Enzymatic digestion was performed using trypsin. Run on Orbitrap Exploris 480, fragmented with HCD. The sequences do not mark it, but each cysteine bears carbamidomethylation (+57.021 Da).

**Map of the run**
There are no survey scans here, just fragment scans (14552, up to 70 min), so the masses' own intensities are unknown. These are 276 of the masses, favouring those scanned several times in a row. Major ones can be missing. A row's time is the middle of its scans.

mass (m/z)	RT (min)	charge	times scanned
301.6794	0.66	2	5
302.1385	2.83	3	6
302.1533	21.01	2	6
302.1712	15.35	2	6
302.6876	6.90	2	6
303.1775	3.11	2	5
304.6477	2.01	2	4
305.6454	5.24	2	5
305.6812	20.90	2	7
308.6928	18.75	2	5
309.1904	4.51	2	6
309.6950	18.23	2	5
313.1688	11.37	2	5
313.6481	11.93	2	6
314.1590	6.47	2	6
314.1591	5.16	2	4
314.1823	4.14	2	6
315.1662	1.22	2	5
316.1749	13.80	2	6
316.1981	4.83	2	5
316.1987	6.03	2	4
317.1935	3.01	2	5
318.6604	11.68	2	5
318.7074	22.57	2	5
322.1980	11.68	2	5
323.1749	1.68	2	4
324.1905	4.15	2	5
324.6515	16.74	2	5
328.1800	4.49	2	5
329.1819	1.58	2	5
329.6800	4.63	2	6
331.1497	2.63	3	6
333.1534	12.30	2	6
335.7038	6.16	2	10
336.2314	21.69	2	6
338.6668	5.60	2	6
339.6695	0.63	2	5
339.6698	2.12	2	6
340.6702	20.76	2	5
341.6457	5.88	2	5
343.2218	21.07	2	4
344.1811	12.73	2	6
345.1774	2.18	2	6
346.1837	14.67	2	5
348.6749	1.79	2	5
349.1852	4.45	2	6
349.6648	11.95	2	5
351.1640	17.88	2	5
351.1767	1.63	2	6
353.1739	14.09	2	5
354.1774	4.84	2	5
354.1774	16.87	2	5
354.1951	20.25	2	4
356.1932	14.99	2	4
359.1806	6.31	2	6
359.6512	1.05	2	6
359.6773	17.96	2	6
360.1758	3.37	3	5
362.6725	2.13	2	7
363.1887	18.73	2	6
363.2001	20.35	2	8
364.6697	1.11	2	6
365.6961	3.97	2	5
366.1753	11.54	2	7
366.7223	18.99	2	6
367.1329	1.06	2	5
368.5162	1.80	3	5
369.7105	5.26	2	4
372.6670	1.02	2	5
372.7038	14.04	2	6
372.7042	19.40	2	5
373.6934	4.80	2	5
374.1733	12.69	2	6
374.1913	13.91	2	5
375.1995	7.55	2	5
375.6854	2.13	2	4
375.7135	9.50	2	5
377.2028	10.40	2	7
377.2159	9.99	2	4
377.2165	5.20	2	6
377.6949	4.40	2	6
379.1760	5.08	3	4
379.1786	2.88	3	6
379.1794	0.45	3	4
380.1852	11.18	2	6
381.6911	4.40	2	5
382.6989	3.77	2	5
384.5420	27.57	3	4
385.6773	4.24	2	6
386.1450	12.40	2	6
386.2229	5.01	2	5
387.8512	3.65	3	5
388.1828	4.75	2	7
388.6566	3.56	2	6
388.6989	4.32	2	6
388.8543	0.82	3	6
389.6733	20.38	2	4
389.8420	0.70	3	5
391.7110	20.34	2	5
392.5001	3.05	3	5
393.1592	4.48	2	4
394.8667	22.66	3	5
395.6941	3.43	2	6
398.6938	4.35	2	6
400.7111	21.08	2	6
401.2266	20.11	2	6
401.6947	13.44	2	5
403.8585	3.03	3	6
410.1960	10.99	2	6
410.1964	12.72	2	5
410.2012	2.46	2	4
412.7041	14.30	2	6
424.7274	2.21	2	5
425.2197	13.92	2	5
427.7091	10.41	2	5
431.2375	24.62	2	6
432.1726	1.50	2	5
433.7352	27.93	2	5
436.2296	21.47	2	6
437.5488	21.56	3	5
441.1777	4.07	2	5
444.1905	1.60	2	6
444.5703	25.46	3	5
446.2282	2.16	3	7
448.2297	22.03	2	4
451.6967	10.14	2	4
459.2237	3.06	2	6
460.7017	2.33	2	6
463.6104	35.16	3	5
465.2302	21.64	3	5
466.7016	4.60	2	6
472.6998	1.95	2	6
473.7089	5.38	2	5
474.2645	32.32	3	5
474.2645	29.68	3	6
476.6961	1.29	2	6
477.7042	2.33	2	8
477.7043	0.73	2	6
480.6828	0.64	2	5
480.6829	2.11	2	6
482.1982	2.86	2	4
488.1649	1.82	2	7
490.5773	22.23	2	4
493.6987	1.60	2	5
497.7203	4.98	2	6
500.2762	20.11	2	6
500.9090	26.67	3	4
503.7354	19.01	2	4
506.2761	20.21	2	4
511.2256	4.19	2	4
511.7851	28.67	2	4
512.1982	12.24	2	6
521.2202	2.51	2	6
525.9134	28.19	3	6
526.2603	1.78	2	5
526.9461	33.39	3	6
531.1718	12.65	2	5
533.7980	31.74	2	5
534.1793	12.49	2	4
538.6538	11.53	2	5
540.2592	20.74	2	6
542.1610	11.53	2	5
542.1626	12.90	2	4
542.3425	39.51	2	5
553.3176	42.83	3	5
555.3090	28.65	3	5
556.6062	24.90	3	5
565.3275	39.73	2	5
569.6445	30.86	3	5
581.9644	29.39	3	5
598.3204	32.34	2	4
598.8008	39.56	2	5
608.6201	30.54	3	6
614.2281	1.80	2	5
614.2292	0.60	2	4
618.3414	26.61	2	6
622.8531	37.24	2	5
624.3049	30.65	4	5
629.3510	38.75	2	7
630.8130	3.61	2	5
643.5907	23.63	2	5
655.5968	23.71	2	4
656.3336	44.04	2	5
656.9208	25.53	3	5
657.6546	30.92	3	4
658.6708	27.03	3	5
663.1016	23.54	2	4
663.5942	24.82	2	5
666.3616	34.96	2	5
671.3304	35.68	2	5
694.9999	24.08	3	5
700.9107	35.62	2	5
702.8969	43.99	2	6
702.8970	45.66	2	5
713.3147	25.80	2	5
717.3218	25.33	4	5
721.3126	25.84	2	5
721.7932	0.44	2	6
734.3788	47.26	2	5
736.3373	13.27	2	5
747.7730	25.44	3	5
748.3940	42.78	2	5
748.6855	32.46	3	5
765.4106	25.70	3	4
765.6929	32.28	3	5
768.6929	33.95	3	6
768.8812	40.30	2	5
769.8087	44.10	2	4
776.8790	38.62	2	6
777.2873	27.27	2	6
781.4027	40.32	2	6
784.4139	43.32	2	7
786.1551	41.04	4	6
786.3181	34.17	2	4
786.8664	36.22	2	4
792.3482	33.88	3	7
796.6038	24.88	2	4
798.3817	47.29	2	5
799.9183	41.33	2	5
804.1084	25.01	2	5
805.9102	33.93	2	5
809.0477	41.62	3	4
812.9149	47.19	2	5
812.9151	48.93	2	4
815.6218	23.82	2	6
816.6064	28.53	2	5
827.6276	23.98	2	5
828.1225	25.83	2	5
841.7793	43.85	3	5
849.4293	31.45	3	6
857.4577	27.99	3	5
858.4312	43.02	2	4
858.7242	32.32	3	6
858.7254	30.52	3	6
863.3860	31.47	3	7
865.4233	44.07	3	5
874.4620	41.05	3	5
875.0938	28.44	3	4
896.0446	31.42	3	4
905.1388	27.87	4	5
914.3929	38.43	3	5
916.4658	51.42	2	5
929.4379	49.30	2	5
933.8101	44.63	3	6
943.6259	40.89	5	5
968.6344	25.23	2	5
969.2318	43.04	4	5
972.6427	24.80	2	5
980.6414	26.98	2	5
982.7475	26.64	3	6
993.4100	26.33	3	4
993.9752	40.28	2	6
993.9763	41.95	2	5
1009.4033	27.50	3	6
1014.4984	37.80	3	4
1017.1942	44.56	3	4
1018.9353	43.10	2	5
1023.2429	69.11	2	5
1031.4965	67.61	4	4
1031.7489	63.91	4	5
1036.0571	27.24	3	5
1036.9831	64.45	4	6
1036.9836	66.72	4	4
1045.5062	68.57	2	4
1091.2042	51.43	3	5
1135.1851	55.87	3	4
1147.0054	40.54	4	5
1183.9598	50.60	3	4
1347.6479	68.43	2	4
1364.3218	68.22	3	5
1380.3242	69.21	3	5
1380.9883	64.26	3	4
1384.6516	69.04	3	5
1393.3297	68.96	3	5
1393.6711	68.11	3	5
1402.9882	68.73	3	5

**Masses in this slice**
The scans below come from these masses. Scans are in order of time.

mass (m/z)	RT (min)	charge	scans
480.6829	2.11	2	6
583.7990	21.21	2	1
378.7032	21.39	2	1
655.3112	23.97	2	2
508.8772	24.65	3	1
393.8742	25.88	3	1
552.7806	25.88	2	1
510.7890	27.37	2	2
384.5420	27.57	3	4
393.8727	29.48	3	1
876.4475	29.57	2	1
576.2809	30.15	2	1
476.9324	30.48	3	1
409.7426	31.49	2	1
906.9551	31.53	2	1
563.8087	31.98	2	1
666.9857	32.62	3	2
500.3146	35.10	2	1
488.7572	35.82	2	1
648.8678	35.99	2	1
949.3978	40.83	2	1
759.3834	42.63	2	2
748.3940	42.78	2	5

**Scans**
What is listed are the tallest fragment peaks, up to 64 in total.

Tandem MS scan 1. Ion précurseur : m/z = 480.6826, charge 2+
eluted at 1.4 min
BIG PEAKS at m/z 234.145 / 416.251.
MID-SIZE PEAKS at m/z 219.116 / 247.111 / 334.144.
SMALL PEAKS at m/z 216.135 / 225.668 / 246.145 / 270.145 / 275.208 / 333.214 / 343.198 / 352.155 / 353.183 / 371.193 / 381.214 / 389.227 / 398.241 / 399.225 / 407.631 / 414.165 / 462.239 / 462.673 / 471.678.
Candidates: not identified

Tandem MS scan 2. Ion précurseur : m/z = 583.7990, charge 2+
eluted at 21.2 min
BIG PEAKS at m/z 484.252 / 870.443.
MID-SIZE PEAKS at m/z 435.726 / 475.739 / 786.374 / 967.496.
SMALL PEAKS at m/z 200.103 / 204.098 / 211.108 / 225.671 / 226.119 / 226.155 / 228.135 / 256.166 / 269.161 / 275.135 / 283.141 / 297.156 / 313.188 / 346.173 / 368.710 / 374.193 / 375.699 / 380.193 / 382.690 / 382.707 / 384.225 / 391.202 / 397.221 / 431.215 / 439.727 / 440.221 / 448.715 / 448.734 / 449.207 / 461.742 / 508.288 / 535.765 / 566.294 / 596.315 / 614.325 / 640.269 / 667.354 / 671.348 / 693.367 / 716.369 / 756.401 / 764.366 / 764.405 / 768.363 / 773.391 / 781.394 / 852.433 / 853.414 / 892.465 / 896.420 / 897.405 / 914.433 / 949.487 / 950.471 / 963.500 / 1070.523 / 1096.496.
Candidates: {"GAAPPGQKGQANA": "99%"}
Fragment assignments: 200.103 = b3, 204.098 = y2, 269.161 = a4, 275.135 = y3, 283.141 = int. PGQ, 297.156 = b4, 374.193 = b9-17^2, 380.193 = int. PPGQ, 382.707 = b9^2, 435.726 = y9^2, 475.739 = y10-17^2, 484.252 = y10^2, 508.288 = int. PPGQK, 596.315 = int. PGQKGQ, 716.369 = y7, 764.405 = b9, 773.391 = y8, 853.414 = y9-17, 870.443 = y9, 892.465 = b10, 950.471 = y10-17, 963.500 = b11, 967.496 = y10

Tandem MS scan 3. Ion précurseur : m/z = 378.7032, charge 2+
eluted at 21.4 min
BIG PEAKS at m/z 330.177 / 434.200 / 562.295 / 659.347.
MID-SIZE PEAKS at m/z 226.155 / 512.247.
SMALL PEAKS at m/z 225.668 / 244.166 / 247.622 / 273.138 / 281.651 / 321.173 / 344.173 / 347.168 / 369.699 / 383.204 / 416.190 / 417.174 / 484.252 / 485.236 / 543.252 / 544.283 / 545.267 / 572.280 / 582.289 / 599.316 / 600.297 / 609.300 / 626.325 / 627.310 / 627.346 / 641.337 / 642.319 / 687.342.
Candidates: {"PPKSGDR": "99%"}
Fragment assignments: 226.155 = int. PK, 273.138 = y5-17^2, 281.651 = y5^2, 321.173 = y6-18^2, 330.177 = y6^2, 347.168 = y3, 369.699 = prec-18^2, 416.190 = y4-18, 417.174 = y4-17, 434.200 = y4, 485.236 = int. PKSGD, 544.283 = y5-18, 545.267 = y5-17, 562.295 = y5, 582.289 = b6, 641.337 = y6-18, 642.319 = y6-17, 659.347 = y6

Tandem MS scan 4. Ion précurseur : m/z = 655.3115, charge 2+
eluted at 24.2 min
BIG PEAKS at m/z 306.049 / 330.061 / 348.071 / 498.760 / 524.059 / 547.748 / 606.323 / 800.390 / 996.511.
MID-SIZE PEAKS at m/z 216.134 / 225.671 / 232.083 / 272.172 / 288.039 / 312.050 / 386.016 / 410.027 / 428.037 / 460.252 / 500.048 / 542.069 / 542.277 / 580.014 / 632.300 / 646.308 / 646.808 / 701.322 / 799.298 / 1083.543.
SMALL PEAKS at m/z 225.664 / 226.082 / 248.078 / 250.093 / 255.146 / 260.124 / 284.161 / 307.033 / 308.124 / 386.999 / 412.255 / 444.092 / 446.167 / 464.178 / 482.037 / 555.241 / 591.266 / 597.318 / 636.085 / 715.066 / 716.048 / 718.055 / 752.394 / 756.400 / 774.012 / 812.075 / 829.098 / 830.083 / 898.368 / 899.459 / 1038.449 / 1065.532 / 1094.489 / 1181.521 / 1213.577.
Candidates: {"KSPVVS(ph)GDTSPR": "99%"}
Fragment assignments: 216.134 = b2, 255.146 = y2-17, 272.172 = y2, 284.161 = int. SPV, 412.255 = b4, 460.252 = y4, 498.760 = y10-98^2, 542.277 = y11-98^2, 547.748 = y10^2, 591.266 = y11^2, 606.323 = prec-98^2, 632.300 = y6, 646.308 = prec-18^2, 646.808 = prec-18^2+i, 701.322 = y7-98, 752.394 = b8-98, 799.298 = y7, 800.390 = y8-98, 898.368 = y8, 899.459 = y9-98, 996.511 = y10-98, 1038.449 = b10, 1083.543 = y11-98, 1094.489 = y10, 1181.521 = y11

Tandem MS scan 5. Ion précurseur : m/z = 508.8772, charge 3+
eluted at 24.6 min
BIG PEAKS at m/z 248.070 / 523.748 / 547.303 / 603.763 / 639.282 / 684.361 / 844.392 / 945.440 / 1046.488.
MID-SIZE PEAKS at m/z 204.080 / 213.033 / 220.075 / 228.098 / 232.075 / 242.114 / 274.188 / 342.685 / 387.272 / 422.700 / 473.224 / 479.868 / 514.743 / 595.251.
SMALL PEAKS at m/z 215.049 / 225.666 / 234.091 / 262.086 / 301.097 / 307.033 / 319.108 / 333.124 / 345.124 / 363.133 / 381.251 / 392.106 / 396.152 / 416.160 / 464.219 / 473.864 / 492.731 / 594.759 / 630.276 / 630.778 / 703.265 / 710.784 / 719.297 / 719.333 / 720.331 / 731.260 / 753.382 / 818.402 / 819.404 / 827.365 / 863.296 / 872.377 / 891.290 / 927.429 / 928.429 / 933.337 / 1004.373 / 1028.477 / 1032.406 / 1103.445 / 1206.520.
Candidates: {"SCACTTCHCIVR": "99%"}
Fragment assignments: 204.080 = int. CA-28, 220.075 = a2, 232.075 = int. CA, 234.091 = int. CT-28, 248.070 = b2, 262.086 = int. CT, 274.188 = y2, 301.097 = b3-18, 319.108 = b3, 333.124 = int. ACT, 342.685 = y5^2, 345.124 = int. CTT-18, 363.133 = int. CTT, 387.272 = y3, 392.106 = int. CAC, 422.700 = y6^2, 464.219 = y7-18^2, 473.224 = y7^2, 479.868 = y11^3, 514.743 = y8-18^2, 523.748 = y8^2, 547.303 = y4, 594.759 = y9-18^2, 595.251 = y9-17^2, 603.763 = y9^2, 630.276 = y10-18^2, 630.778 = y10-18^2+i, 639.282 = y10^2, 684.361 = y5, 710.784 = y11-17^2, 719.297 = y11^2, 827.365 = y6-17, 844.392 = y6, 927.429 = y7-18, 928.429 = y7-18+i, 945.440 = y7, 1028.477 = y8-18, 1046.488 = y8, 1206.520 = y9

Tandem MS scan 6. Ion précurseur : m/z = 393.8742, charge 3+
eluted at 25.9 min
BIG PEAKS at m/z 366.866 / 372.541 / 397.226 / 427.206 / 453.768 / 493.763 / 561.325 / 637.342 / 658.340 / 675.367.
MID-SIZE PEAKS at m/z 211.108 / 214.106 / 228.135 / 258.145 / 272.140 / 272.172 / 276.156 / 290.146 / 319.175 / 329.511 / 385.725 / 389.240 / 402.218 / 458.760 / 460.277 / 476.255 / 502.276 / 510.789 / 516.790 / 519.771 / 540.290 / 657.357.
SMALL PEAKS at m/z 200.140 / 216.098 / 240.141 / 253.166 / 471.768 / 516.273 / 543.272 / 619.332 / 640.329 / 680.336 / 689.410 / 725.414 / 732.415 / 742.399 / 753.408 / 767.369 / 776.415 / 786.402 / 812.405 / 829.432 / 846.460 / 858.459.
Candidates: {"(fo)-MNIRPLHDR": "90%"}
Fragment assignments: 214.106 = y3^2, 272.140 = b4^2, 290.146 = y2, 319.175 = y5^2, 397.226 = y6^2, 427.206 = y3, 453.768 = y7^2, 502.276 = y8-17^2, 510.789 = y8^2, 540.290 = y4, 543.272 = b4, 619.332 = y5-18, 637.342 = y5, 640.329 = b5, 725.414 = a6, 753.408 = b6, 776.415 = y6-17

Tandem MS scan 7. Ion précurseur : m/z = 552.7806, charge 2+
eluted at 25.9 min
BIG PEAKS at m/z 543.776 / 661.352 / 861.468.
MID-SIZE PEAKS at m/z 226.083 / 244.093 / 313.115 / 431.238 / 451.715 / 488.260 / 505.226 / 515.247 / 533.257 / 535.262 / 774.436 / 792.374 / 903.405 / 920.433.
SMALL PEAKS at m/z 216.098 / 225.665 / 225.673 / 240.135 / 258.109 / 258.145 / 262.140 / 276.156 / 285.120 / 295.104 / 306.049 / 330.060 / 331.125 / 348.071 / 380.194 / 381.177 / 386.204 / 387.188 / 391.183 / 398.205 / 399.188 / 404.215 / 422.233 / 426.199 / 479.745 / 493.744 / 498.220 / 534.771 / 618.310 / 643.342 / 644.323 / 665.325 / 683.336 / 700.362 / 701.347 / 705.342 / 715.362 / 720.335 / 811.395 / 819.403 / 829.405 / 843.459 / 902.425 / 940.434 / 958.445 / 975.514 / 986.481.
Candidates: {"ENSLKEQEK": "99%"}
Fragment assignments: 216.098 = a2, 226.083 = b2-18, 244.093 = b2, 258.109 = int. EQ, 258.145 = y2-18, 276.156 = y2, 313.115 = b3-18, 331.125 = b3, 386.204 = y3-18, 387.188 = y3-17, 404.215 = y3, 422.233 = y7-18^2, 426.199 = b4-18, 431.238 = y7^2, 479.745 = y8-17^2, 488.260 = y8^2, 515.247 = y4-18, 533.257 = y4, 543.776 = prec-18^2, 643.342 = y5-18, 644.323 = y5-17, 661.352 = y5, 683.336 = b6-18, 701.347 = b6, 774.436 = y6, 811.395 = b7-18, 829.405 = b7, 843.459 = y7-18, 861.468 = y7, 940.434 = b8-18, 958.445 = b8, 975.514 = y8

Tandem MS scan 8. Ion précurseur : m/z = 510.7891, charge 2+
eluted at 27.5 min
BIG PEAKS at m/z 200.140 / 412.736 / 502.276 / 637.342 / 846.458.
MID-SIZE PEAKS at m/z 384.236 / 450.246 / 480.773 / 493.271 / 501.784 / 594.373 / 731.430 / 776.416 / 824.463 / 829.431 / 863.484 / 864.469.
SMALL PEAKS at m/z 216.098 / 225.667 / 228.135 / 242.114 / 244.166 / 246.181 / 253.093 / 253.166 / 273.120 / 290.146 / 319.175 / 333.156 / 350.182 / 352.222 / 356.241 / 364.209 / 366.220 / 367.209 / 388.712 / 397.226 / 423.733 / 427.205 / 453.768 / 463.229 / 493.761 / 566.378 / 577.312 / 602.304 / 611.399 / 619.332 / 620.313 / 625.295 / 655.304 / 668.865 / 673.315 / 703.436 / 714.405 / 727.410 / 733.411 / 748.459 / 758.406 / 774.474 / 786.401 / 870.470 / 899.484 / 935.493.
Compared with scan 6, this peptide measures about 159.04 Da lighter. The peaks in common include that scan's y2, y3, y5, y5^2, y6^2 and y7^2. Shifted by that mass: scan 6's b4 to 384.236 (b3 here), b6 to 594.373 (b5 here).
Candidates: {"NIRPLHDR": "98%"}
Fragment assignments: 200.140 = a2, 228.135 = b2, 253.093 = int. HD, 273.120 = y2-17, 290.146 = y2, 319.175 = y5^2, 356.241 = a3, 366.220 = b6^2, 367.209 = b3-17, 384.236 = b3, 388.712 = y6-17^2, 397.226 = y6^2, 423.733 = b7^2, 427.205 = y3, 453.768 = y7^2, 463.229 = int. PLHD, 501.784 = prec-18^2, 502.276 = prec-17^2, 566.378 = a5, 594.373 = b5, 619.332 = y5-18, 620.313 = y5-17, 637.342 = y5, 703.436 = a6, 714.405 = b6-17, 731.430 = b6, 776.416 = y6-17, 829.431 = b7-17, 846.458 = b7

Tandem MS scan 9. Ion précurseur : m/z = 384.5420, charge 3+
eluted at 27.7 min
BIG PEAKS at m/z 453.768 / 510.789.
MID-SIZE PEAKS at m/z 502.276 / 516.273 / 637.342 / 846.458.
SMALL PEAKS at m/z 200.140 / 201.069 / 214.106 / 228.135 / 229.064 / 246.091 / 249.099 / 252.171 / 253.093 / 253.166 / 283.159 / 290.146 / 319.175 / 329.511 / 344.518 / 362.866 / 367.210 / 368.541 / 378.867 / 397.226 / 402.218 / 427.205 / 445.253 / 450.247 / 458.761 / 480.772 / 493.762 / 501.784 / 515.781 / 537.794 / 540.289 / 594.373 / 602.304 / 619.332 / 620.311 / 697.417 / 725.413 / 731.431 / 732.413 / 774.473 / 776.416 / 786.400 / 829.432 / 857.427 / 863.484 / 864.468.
Against scan 6, the neutral mass is about 28.00 Da lighter. Shared peaks include scan 6's y3, y3^2, y4, y5, y5^2, y6^2, y7^2 and y8^2. Shifted by that mass: scan 6's b6 to 725.413.
Candidates: {"MNIRPLHDR": "99%"}
Fragment assignments: 200.140 = int. NI-28, 214.106 = y3^2, 228.135 = int. NI, 229.064 = b2-17, 246.091 = b2, 253.093 = int. HD, 290.146 = y2, 319.175 = y5^2, 378.867 = prec-17^3, 397.226 = y6^2, 427.205 = y3, 445.253 = y7-17^2, 453.768 = y7^2, 501.784 = y8-18^2, 502.276 = y8-17^2, 510.789 = y8^2, 540.289 = y4, 619.332 = y5-18, 620.311 = y5-17, 637.342 = y5, 697.417 = a6, 725.413 = b6, 776.416 = y6-17

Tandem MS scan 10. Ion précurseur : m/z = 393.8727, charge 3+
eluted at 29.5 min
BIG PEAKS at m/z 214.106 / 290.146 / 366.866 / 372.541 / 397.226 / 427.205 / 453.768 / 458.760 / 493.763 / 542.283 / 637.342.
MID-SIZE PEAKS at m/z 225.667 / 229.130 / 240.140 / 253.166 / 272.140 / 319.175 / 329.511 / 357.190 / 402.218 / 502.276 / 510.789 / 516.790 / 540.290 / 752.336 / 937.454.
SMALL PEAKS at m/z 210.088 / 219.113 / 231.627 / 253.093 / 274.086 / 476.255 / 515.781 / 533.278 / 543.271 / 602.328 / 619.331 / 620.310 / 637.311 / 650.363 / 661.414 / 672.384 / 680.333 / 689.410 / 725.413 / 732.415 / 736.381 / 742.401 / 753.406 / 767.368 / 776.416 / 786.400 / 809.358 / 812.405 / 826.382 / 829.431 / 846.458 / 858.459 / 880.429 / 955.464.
The same precursor as scan 6, but 4 min later. Shared peaks include that scan's y3, y3^2, y4, y5, y5^2, y6^2, y7^2 and y8^2.
Candidates: {"(fo)-MNIRPLHDR": "85%"}
Fragment assignments: 214.106 = y3^2, 253.093 = int. HD, 272.140 = b4^2, 274.086 = b2, 290.146 = y2, 319.175 = y5^2, 397.226 = y6^2, 427.205 = y3, 453.768 = y7^2, 502.276 = y8-17^2, 510.789 = y8^2, 540.290 = y4, 543.271 = b4, 619.331 = y5-18, 620.310 = y5-17, 637.342 = y5, 725.413 = a6, 736.381 = b6-17, 753.406 = b6, 776.416 = y6-17

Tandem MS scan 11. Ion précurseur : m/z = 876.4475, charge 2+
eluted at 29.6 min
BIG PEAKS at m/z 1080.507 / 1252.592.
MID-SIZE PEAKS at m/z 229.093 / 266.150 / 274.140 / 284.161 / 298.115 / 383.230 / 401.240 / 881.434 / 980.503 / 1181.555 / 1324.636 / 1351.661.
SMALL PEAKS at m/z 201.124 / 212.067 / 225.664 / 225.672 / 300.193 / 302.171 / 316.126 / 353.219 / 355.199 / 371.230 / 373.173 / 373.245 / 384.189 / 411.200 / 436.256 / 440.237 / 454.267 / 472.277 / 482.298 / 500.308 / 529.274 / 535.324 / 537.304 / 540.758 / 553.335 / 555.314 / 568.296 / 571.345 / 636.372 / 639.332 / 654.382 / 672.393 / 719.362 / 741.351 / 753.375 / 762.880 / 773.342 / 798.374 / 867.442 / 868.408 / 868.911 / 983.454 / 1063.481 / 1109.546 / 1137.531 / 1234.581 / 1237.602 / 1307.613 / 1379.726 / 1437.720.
Candidates: {"VTTVVATPGQGPDRPQE": "99%"}
Fragment assignments: 201.124 = b2, 284.161 = b3-18, 300.193 = int. TVV, 302.171 = b3, 371.230 = int. TVVA, 373.173 = y3, 373.245 = a4, 383.230 = b4-18, 384.189 = int. TPGQ, 401.240 = b4, 482.298 = b5-18, 500.308 = b5, 529.274 = y4, 540.758 = y10^2, 553.335 = b6-18, 571.345 = b6, 654.382 = b7-18, 672.393 = b7, 741.351 = y6, 798.374 = y7, 867.442 = prec-18^2, 983.454 = y9, 1063.481 = y10-17, 1080.507 = y10, 1181.555 = y11, 1234.581 = y12-18, 1252.592 = y12, 1351.661 = y13, 1379.726 = b14

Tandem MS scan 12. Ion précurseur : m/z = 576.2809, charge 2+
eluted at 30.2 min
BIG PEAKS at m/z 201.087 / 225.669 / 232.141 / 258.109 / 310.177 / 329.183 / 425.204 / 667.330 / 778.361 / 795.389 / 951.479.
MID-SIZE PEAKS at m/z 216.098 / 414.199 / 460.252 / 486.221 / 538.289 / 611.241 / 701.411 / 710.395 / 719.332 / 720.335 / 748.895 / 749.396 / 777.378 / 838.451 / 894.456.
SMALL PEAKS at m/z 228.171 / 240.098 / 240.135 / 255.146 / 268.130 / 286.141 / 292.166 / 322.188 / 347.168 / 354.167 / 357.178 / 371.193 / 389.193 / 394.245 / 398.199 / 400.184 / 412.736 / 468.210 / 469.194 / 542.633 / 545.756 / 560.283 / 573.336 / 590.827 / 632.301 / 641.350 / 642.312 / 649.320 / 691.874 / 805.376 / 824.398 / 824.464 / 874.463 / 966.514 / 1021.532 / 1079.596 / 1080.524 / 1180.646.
Candidates: {"AEGVQEIDYK": "99%"}
Fragment assignments: 201.087 = b2, 240.098 = b3-18, 258.109 = b3, 268.130 = int. EGV-18, 286.141 = int. EGV, 292.166 = y2-18, 310.177 = y2, 329.183 = a4, 357.178 = b4, 371.193 = int. QEI, 389.193 = y6-18^2, 398.199 = y6^2, 414.199 = int. EGVQ, 425.204 = y3, 468.210 = b5-17, 486.221 = int. QEID, 538.289 = y4, 649.320 = y5-18, 667.330 = y5, 777.378 = y6-18, 778.361 = y6-17, 795.389 = y6, 894.456 = y7, 951.479 = y8, 1080.524 = y9

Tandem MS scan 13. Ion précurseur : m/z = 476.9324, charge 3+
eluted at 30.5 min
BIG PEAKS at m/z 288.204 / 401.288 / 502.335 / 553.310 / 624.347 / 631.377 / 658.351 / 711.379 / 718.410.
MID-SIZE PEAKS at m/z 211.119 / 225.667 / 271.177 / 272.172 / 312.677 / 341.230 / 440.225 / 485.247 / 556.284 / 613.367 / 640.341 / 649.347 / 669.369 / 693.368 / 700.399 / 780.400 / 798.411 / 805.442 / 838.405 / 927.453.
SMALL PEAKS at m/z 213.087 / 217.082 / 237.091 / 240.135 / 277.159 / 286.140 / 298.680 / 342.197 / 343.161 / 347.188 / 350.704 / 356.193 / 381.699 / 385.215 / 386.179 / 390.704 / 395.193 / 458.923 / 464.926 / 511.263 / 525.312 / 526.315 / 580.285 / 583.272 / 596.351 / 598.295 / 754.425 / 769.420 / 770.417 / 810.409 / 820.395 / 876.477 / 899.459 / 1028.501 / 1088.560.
Candidates: {"IARPDASSETLIR": "99%"}
Fragment assignments: 213.087 = int. PD, 217.082 = int. SE, 271.177 = y2-17, 277.159 = b5^2, 288.204 = y2, 312.677 = b6^2, 341.230 = b3, 347.188 = b7-18^2, 350.704 = y6-18^2, 356.193 = b7^2, 390.704 = b8-18^2, 401.288 = y3, 440.225 = int. ARPD, 502.335 = y4, 525.312 = a5, 553.310 = b5, 596.351 = a6, 613.367 = y5-18, 624.347 = b6, 631.377 = y5, 649.347 = y12-18^2, 658.351 = y12^2, 693.368 = b7-18, 700.399 = y6-18, 711.379 = b7, 718.410 = y6, 770.417 = a8, 780.400 = b8-18, 798.411 = b8, 805.442 = y7, 876.477 = y8, 899.459 = a9, 927.453 = b9, 1028.501 = b10, 1088.560 = y10

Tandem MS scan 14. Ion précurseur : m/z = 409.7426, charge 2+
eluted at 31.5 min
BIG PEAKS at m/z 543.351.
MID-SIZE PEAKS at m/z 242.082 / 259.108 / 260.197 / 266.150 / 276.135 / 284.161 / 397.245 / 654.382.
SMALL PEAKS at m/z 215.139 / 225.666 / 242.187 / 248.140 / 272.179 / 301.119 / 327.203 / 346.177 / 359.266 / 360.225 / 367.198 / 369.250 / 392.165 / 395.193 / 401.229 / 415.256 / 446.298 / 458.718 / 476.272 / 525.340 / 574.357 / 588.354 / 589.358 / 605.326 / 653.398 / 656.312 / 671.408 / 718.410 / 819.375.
Candidates: {"FQPSVLK": "99%"}
Fragment assignments: 215.139 = y4-17^2, 242.187 = y2-18, 248.140 = a2, 259.108 = b2-17, 260.197 = y2, 266.150 = int. PSV-18, 272.179 = y5^2, 276.135 = b2, 284.161 = int. PSV, 327.203 = y6-18^2, 359.266 = y3, 397.245 = int. PSVL, 401.229 = prec-17^2, 446.298 = y4, 525.340 = y5-18, 543.351 = y5, 653.398 = y6-18, 654.382 = y6-17, 671.408 = y6

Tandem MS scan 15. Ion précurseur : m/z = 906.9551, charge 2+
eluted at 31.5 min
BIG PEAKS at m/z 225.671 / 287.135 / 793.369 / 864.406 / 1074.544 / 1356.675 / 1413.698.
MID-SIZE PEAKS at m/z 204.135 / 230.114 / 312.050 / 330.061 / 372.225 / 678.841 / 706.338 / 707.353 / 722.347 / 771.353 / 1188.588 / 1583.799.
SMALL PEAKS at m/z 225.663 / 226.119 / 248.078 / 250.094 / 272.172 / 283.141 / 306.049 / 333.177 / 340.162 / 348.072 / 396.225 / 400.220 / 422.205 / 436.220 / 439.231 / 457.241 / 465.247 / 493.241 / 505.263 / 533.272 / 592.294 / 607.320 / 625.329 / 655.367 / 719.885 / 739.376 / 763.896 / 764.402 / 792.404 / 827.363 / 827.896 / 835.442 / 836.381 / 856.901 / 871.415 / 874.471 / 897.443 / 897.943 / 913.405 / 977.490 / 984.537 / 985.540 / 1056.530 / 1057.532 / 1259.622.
Candidates: {"TQGLGPANPIASNSTAEGK": "99%"}
Fragment assignments: 204.135 = y2, 226.119 = int. GPA, 230.114 = b2, 283.141 = int. PAN, 287.135 = b3, 333.177 = y3, 340.162 = int. GPAN, 372.225 = a4, 396.225 = int. ANPI, 400.220 = b4, 439.231 = b5-18, 457.241 = b5, 505.263 = y5, 592.294 = y6, 607.320 = b7-18, 625.329 = b7, 678.841 = y14^2, 706.338 = y7, 707.353 = y15^2, 722.347 = b8-17, 739.376 = b8, 763.896 = y16^2, 764.402 = y16^2+i, 792.404 = y17^2, 793.369 = y8, 864.406 = y9, 977.490 = y10, 1056.530 = y11-18, 1057.532 = y11-18+i, 1074.544 = y11, 1188.588 = y12, 1259.622 = y13, 1356.675 = y14, 1413.698 = y15, 1583.799 = y17

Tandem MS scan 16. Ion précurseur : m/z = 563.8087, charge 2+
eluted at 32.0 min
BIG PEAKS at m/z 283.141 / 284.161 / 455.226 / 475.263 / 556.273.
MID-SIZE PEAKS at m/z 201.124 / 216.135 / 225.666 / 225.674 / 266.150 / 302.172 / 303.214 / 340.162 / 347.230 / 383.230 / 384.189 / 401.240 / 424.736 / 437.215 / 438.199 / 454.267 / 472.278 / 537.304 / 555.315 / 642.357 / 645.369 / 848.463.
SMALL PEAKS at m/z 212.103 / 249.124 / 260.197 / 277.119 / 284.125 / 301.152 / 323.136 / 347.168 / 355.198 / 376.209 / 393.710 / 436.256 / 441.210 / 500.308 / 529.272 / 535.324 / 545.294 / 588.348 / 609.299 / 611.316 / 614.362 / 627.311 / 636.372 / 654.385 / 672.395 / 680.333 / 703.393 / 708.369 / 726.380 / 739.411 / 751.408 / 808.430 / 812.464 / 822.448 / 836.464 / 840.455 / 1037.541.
Relative to scan 11, this peptide measures about 625.28 Da lighter. The peaks in common include that scan's b2, b3, b4, b5 and b7. Moved by the same mass: that scan's y10 to 455.226 (y5 here), y11 to 556.273 (y6 here), y12 to 627.311 (y7 here), y13 to 726.380 (y8 here).
Candidates: {"VTTVVATPGQGP": "99%"}
Fragment assignments: 201.124 = b2, 283.141 = y3-18, 284.125 = y3-17, 284.161 = b3-18, 301.152 = y3, 302.172 = b3, 340.162 = y4-18, 383.230 = b4-18, 384.189 = int. TPGQ, 401.240 = b4, 438.199 = y5-17, 455.226 = y5, 500.308 = b5, 556.273 = y6, 609.299 = y7-18, 627.311 = y7, 654.385 = b7-18, 672.395 = b7, 708.369 = y8-18, 726.380 = y8

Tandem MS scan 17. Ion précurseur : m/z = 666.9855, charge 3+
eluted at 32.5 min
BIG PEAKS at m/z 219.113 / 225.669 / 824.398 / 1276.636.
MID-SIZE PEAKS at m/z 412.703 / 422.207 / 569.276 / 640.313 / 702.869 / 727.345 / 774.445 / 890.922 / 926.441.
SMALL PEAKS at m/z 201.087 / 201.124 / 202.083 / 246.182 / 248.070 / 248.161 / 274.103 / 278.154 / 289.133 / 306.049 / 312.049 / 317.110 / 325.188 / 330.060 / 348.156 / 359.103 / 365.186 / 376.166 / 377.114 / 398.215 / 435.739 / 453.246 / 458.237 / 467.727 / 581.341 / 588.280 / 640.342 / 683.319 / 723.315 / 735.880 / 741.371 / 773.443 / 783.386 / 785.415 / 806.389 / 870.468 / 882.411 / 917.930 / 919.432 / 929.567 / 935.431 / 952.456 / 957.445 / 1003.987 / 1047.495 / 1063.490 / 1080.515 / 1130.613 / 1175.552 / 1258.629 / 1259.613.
Candidates: {"FAESCKPVQQPSAFGSMK": "99%"}
Fragment assignments: 201.087 = int. AE, 219.113 = b2, 248.070 = int. SC, 278.154 = y2, 289.133 = int. CK, 325.188 = int. PVQ, 348.156 = b3, 359.103 = int. ESC-18, 365.186 = y3, 376.166 = int. SCK, 377.114 = int. ESC, 412.703 = y8^2, 422.207 = y4, 453.246 = int. PVQQ, 467.727 = y9-18^2, 569.276 = y5, 588.280 = b10^2, 640.313 = y6, 702.869 = y13^2, 723.315 = b6, 727.345 = y7, 806.389 = y8-18, 824.398 = y8, 882.411 = y16-17^2, 890.922 = y16^2, 919.432 = b8, 926.441 = y17^2, 935.431 = y9-17, 952.456 = y9, 1047.495 = b9, 1063.490 = y10-17, 1080.515 = y10, 1175.552 = b10, 1258.629 = y12-18, 1259.613 = y12-17, 1276.636 = y12

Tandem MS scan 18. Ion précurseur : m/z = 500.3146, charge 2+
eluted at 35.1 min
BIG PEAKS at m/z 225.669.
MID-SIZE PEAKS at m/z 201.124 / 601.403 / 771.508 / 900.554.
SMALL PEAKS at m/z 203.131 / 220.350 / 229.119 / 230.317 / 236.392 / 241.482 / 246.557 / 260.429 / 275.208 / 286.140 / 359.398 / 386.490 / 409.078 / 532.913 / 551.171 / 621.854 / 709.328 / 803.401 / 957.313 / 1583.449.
Candidates: {"VEGINLVKK": "99%"}
Fragment assignments: 201.124 = a2, 229.119 = b2, 275.208 = y2, 286.140 = b3, 601.403 = y5, 771.508 = y7, 900.554 = y8

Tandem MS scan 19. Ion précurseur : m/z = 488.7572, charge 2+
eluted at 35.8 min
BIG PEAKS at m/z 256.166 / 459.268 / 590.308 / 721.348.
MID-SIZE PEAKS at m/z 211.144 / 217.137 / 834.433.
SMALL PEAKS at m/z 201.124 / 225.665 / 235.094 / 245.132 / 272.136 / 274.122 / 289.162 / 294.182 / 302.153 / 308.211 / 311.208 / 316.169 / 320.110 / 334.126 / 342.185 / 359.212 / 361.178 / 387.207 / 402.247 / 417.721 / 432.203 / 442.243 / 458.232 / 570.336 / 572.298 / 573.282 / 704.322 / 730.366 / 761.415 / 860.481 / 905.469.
Candidates: {"AALMMGINR": "99%"}
Fragment assignments: 217.137 = int. LM-28, 245.132 = int. LM, 256.166 = b3, 272.136 = y2-17, 289.162 = y2, 302.153 = int. MGI, 316.169 = int. ALM, 320.110 = int. MMG, 359.212 = a4, 361.178 = y6^2, 387.207 = b4, 402.247 = y3, 417.721 = y7^2, 442.243 = y4-17, 459.268 = y4, 573.282 = y5-17, 590.308 = y5, 704.322 = y6-17, 721.348 = y6, 834.433 = y7, 905.469 = y8

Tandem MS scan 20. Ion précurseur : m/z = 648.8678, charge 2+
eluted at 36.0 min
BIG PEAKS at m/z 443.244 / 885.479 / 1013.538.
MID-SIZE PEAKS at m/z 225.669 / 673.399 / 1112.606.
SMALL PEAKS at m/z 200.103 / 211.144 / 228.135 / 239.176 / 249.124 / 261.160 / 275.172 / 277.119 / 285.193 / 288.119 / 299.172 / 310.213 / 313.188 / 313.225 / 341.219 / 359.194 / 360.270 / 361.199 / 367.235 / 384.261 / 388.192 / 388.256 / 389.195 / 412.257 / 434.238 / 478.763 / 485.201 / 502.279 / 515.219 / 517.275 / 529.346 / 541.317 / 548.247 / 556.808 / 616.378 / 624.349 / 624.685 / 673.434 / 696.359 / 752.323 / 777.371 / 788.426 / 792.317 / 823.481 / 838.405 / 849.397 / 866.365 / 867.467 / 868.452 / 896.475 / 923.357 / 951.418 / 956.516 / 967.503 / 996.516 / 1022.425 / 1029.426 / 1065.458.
Candidates: {"ALVGAPDGSQIIR": "99%"}
Fragment assignments: 228.135 = int. VGA, 313.225 = a4, 341.219 = b4, 384.261 = y3-17, 412.257 = b5, 434.238 = y8-18^2, 443.244 = y8^2, 478.763 = y9^2, 485.201 = int. PDGSQ, 529.346 = y4, 556.808 = y11^2, 616.378 = y5, 673.399 = y6, 788.426 = y7, 867.467 = y8-18, 868.452 = y8-17, 885.479 = y8, 956.516 = y9, 996.516 = y10-17, 1013.538 = y10, 1112.606 = y11

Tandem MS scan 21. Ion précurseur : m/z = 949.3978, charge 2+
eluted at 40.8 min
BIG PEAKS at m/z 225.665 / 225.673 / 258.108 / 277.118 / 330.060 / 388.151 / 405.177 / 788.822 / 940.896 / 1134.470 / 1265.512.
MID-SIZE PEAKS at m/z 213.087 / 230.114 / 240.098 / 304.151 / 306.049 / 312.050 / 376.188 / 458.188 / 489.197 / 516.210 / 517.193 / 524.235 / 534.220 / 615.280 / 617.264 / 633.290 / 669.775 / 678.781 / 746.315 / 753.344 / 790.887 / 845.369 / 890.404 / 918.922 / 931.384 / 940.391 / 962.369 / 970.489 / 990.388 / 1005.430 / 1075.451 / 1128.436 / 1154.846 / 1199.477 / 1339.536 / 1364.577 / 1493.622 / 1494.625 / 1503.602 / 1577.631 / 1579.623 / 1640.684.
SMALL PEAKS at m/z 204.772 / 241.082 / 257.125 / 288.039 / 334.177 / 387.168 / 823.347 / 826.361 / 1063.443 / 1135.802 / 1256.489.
Candidates: {"QEFEVMEDHAGTYGLGD": "99%"}
Fragment assignments: 230.114 = a2, 240.098 = b2-18, 241.082 = b2-17, 258.108 = b2, 277.118 = int. EF, 304.151 = y3, 334.177 = int. YGL, 376.188 = int. FEV, 387.168 = b3-18, 388.151 = b3-17, 405.177 = b3, 516.210 = b4-18, 517.193 = b4-17, 524.235 = y5, 534.220 = b4, 615.280 = b5-18, 633.290 = b5, 678.781 = b12-18^2, 746.315 = b6-18, 753.344 = y8, 788.822 = b14-18^2, 845.369 = b15-18^2, 890.404 = y9, 940.391 = prec-18^2, 940.896 = prec-18^2+i, 990.388 = b8-18, 1005.430 = y10, 1128.436 = b9-17, 1134.470 = y11, 1199.477 = b10-17, 1256.489 = b11-17, 1265.512 = y12, 1364.577 = y13, 1493.622 = y14, 1494.625 = y14+i, 1577.631 = b14-17, 1640.684 = y15

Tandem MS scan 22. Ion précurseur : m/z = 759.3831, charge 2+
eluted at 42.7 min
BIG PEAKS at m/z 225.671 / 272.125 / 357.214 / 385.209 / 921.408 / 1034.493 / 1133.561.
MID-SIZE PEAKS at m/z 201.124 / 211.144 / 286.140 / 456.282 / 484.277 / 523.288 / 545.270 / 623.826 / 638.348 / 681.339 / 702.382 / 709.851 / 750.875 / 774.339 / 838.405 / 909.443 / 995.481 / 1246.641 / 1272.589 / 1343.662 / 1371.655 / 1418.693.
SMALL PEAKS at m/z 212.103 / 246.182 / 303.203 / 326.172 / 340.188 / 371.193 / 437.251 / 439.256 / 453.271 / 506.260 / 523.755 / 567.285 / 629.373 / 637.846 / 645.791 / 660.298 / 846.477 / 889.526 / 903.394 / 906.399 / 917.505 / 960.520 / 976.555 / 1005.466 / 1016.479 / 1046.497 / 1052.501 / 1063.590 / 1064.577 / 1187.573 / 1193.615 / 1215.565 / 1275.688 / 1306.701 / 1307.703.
Candidates: {"VGDIVIFNDGYGVK with a sodium ion in place of a proton (+21.982 Da); the site is not settled": "90%"}
Fragment assignments: 246.182 = y2, 272.125 = b3, 286.140 = int. GDI, 303.203 = y3, 357.214 = a4, 385.209 = b4, 456.282 = a5, 484.277 = b5, 506.260 = y5-17, 523.288 = y5, 567.285 = y10^2, 623.826 = y11^2, 660.298 = y6, 681.339 = y12^2, 709.851 = y13^2, 750.875 = prec-17^2, 774.339 = y7, 903.394 = y8-18, 921.408 = y8, 995.481 = b9, 1016.479 = y9-18, 1034.493 = y9, 1052.501 = b10, 1133.561 = y10, 1187.573 = a11, 1215.565 = b11, 1246.641 = y11, 1272.589 = b12, 1343.662 = y12-18, 1371.655 = b13, 1418.693 = y13

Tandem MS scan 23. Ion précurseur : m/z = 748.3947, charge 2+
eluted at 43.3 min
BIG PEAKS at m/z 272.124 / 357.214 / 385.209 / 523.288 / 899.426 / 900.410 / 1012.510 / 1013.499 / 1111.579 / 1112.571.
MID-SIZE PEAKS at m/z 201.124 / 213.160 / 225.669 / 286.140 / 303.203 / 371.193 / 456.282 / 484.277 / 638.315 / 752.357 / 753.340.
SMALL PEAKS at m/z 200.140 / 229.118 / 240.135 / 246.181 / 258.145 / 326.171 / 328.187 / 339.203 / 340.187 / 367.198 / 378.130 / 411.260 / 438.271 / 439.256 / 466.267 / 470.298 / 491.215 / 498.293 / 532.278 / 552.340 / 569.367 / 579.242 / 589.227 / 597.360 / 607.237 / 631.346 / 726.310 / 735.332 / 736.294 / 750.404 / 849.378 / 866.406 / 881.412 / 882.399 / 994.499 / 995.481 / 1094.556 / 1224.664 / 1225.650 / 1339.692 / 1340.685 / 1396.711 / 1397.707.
Compared with scan 22, this peptide measures about 21.98 Da lighter. Recurring here: that scan's b3, b4, b5, y2, y3 and y5. Moved by the same mass: that scan's y6 to 638.315, y7 to 752.357, y8 to 899.426, y9 to 1012.510, y10 to 1111.579.
Candidates: {"VGDIVIFNDGYGVK": "99%"}
Fragment assignments: 201.124 = int. DI-28, 213.160 = int. IV, 229.118 = int. DI, 246.181 = y2, 272.124 = b3, 286.140 = int. GDI, 303.203 = y3, 328.187 = int. DIV, 357.214 = a4, 367.198 = b4-18, 385.209 = b4, 456.282 = a5, 466.267 = y4, 484.277 = b5, 523.288 = y5, 569.367 = a6, 597.360 = b6, 638.315 = y6, 735.332 = y7-17, 752.357 = y7, 881.412 = y8-18, 882.399 = y8-17, 899.426 = y8, 994.499 = y9-18, 995.481 = y9-17, 1012.510 = y9, 1013.499 = b10-17, 1094.556 = y10-17, 1111.579 = y10, 1224.664 = y11, 1339.692 = y12, 1340.685 = y12+i, 1396.711 = y13, 1397.707 = y13+i

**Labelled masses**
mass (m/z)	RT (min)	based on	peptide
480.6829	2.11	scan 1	not assigned
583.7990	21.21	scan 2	GAAPPGQKGQANA
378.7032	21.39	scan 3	PPKSGDR
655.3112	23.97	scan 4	KSPVVS(ph)GDTSPR
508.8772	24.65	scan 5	SCACTTCHCIVR
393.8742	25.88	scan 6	(fo)-MNIRPLHDR
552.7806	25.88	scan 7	ENSLKEQEK
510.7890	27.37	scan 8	NIRPLHDR
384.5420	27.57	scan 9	MNIRPLHDR
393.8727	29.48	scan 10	(fo)-MNIRPLHDR
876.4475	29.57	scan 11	VTTVVATPGQGPDRPQE
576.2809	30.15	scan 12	AEGVQEIDYK
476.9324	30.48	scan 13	IARPDASSETLIR
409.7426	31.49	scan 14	FQPSVLK
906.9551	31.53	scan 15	TQGLGPANPIASNSTAEGK
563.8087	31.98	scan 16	VTTVVATPGQGP
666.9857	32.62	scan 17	FAESCKPVQQPSAFGSMK
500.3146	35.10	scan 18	VEGINLVKK
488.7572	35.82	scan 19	AALMMGINR
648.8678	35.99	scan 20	ALVGAPDGSQIIR
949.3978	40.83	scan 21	QEFEVMEDHAGTYGLGD
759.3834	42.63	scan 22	VGDIVIFNDGYGVK + a sodium ion in place of a proton (+21.982 Da) (site open)
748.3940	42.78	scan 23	VGDIVIFNDGYGVK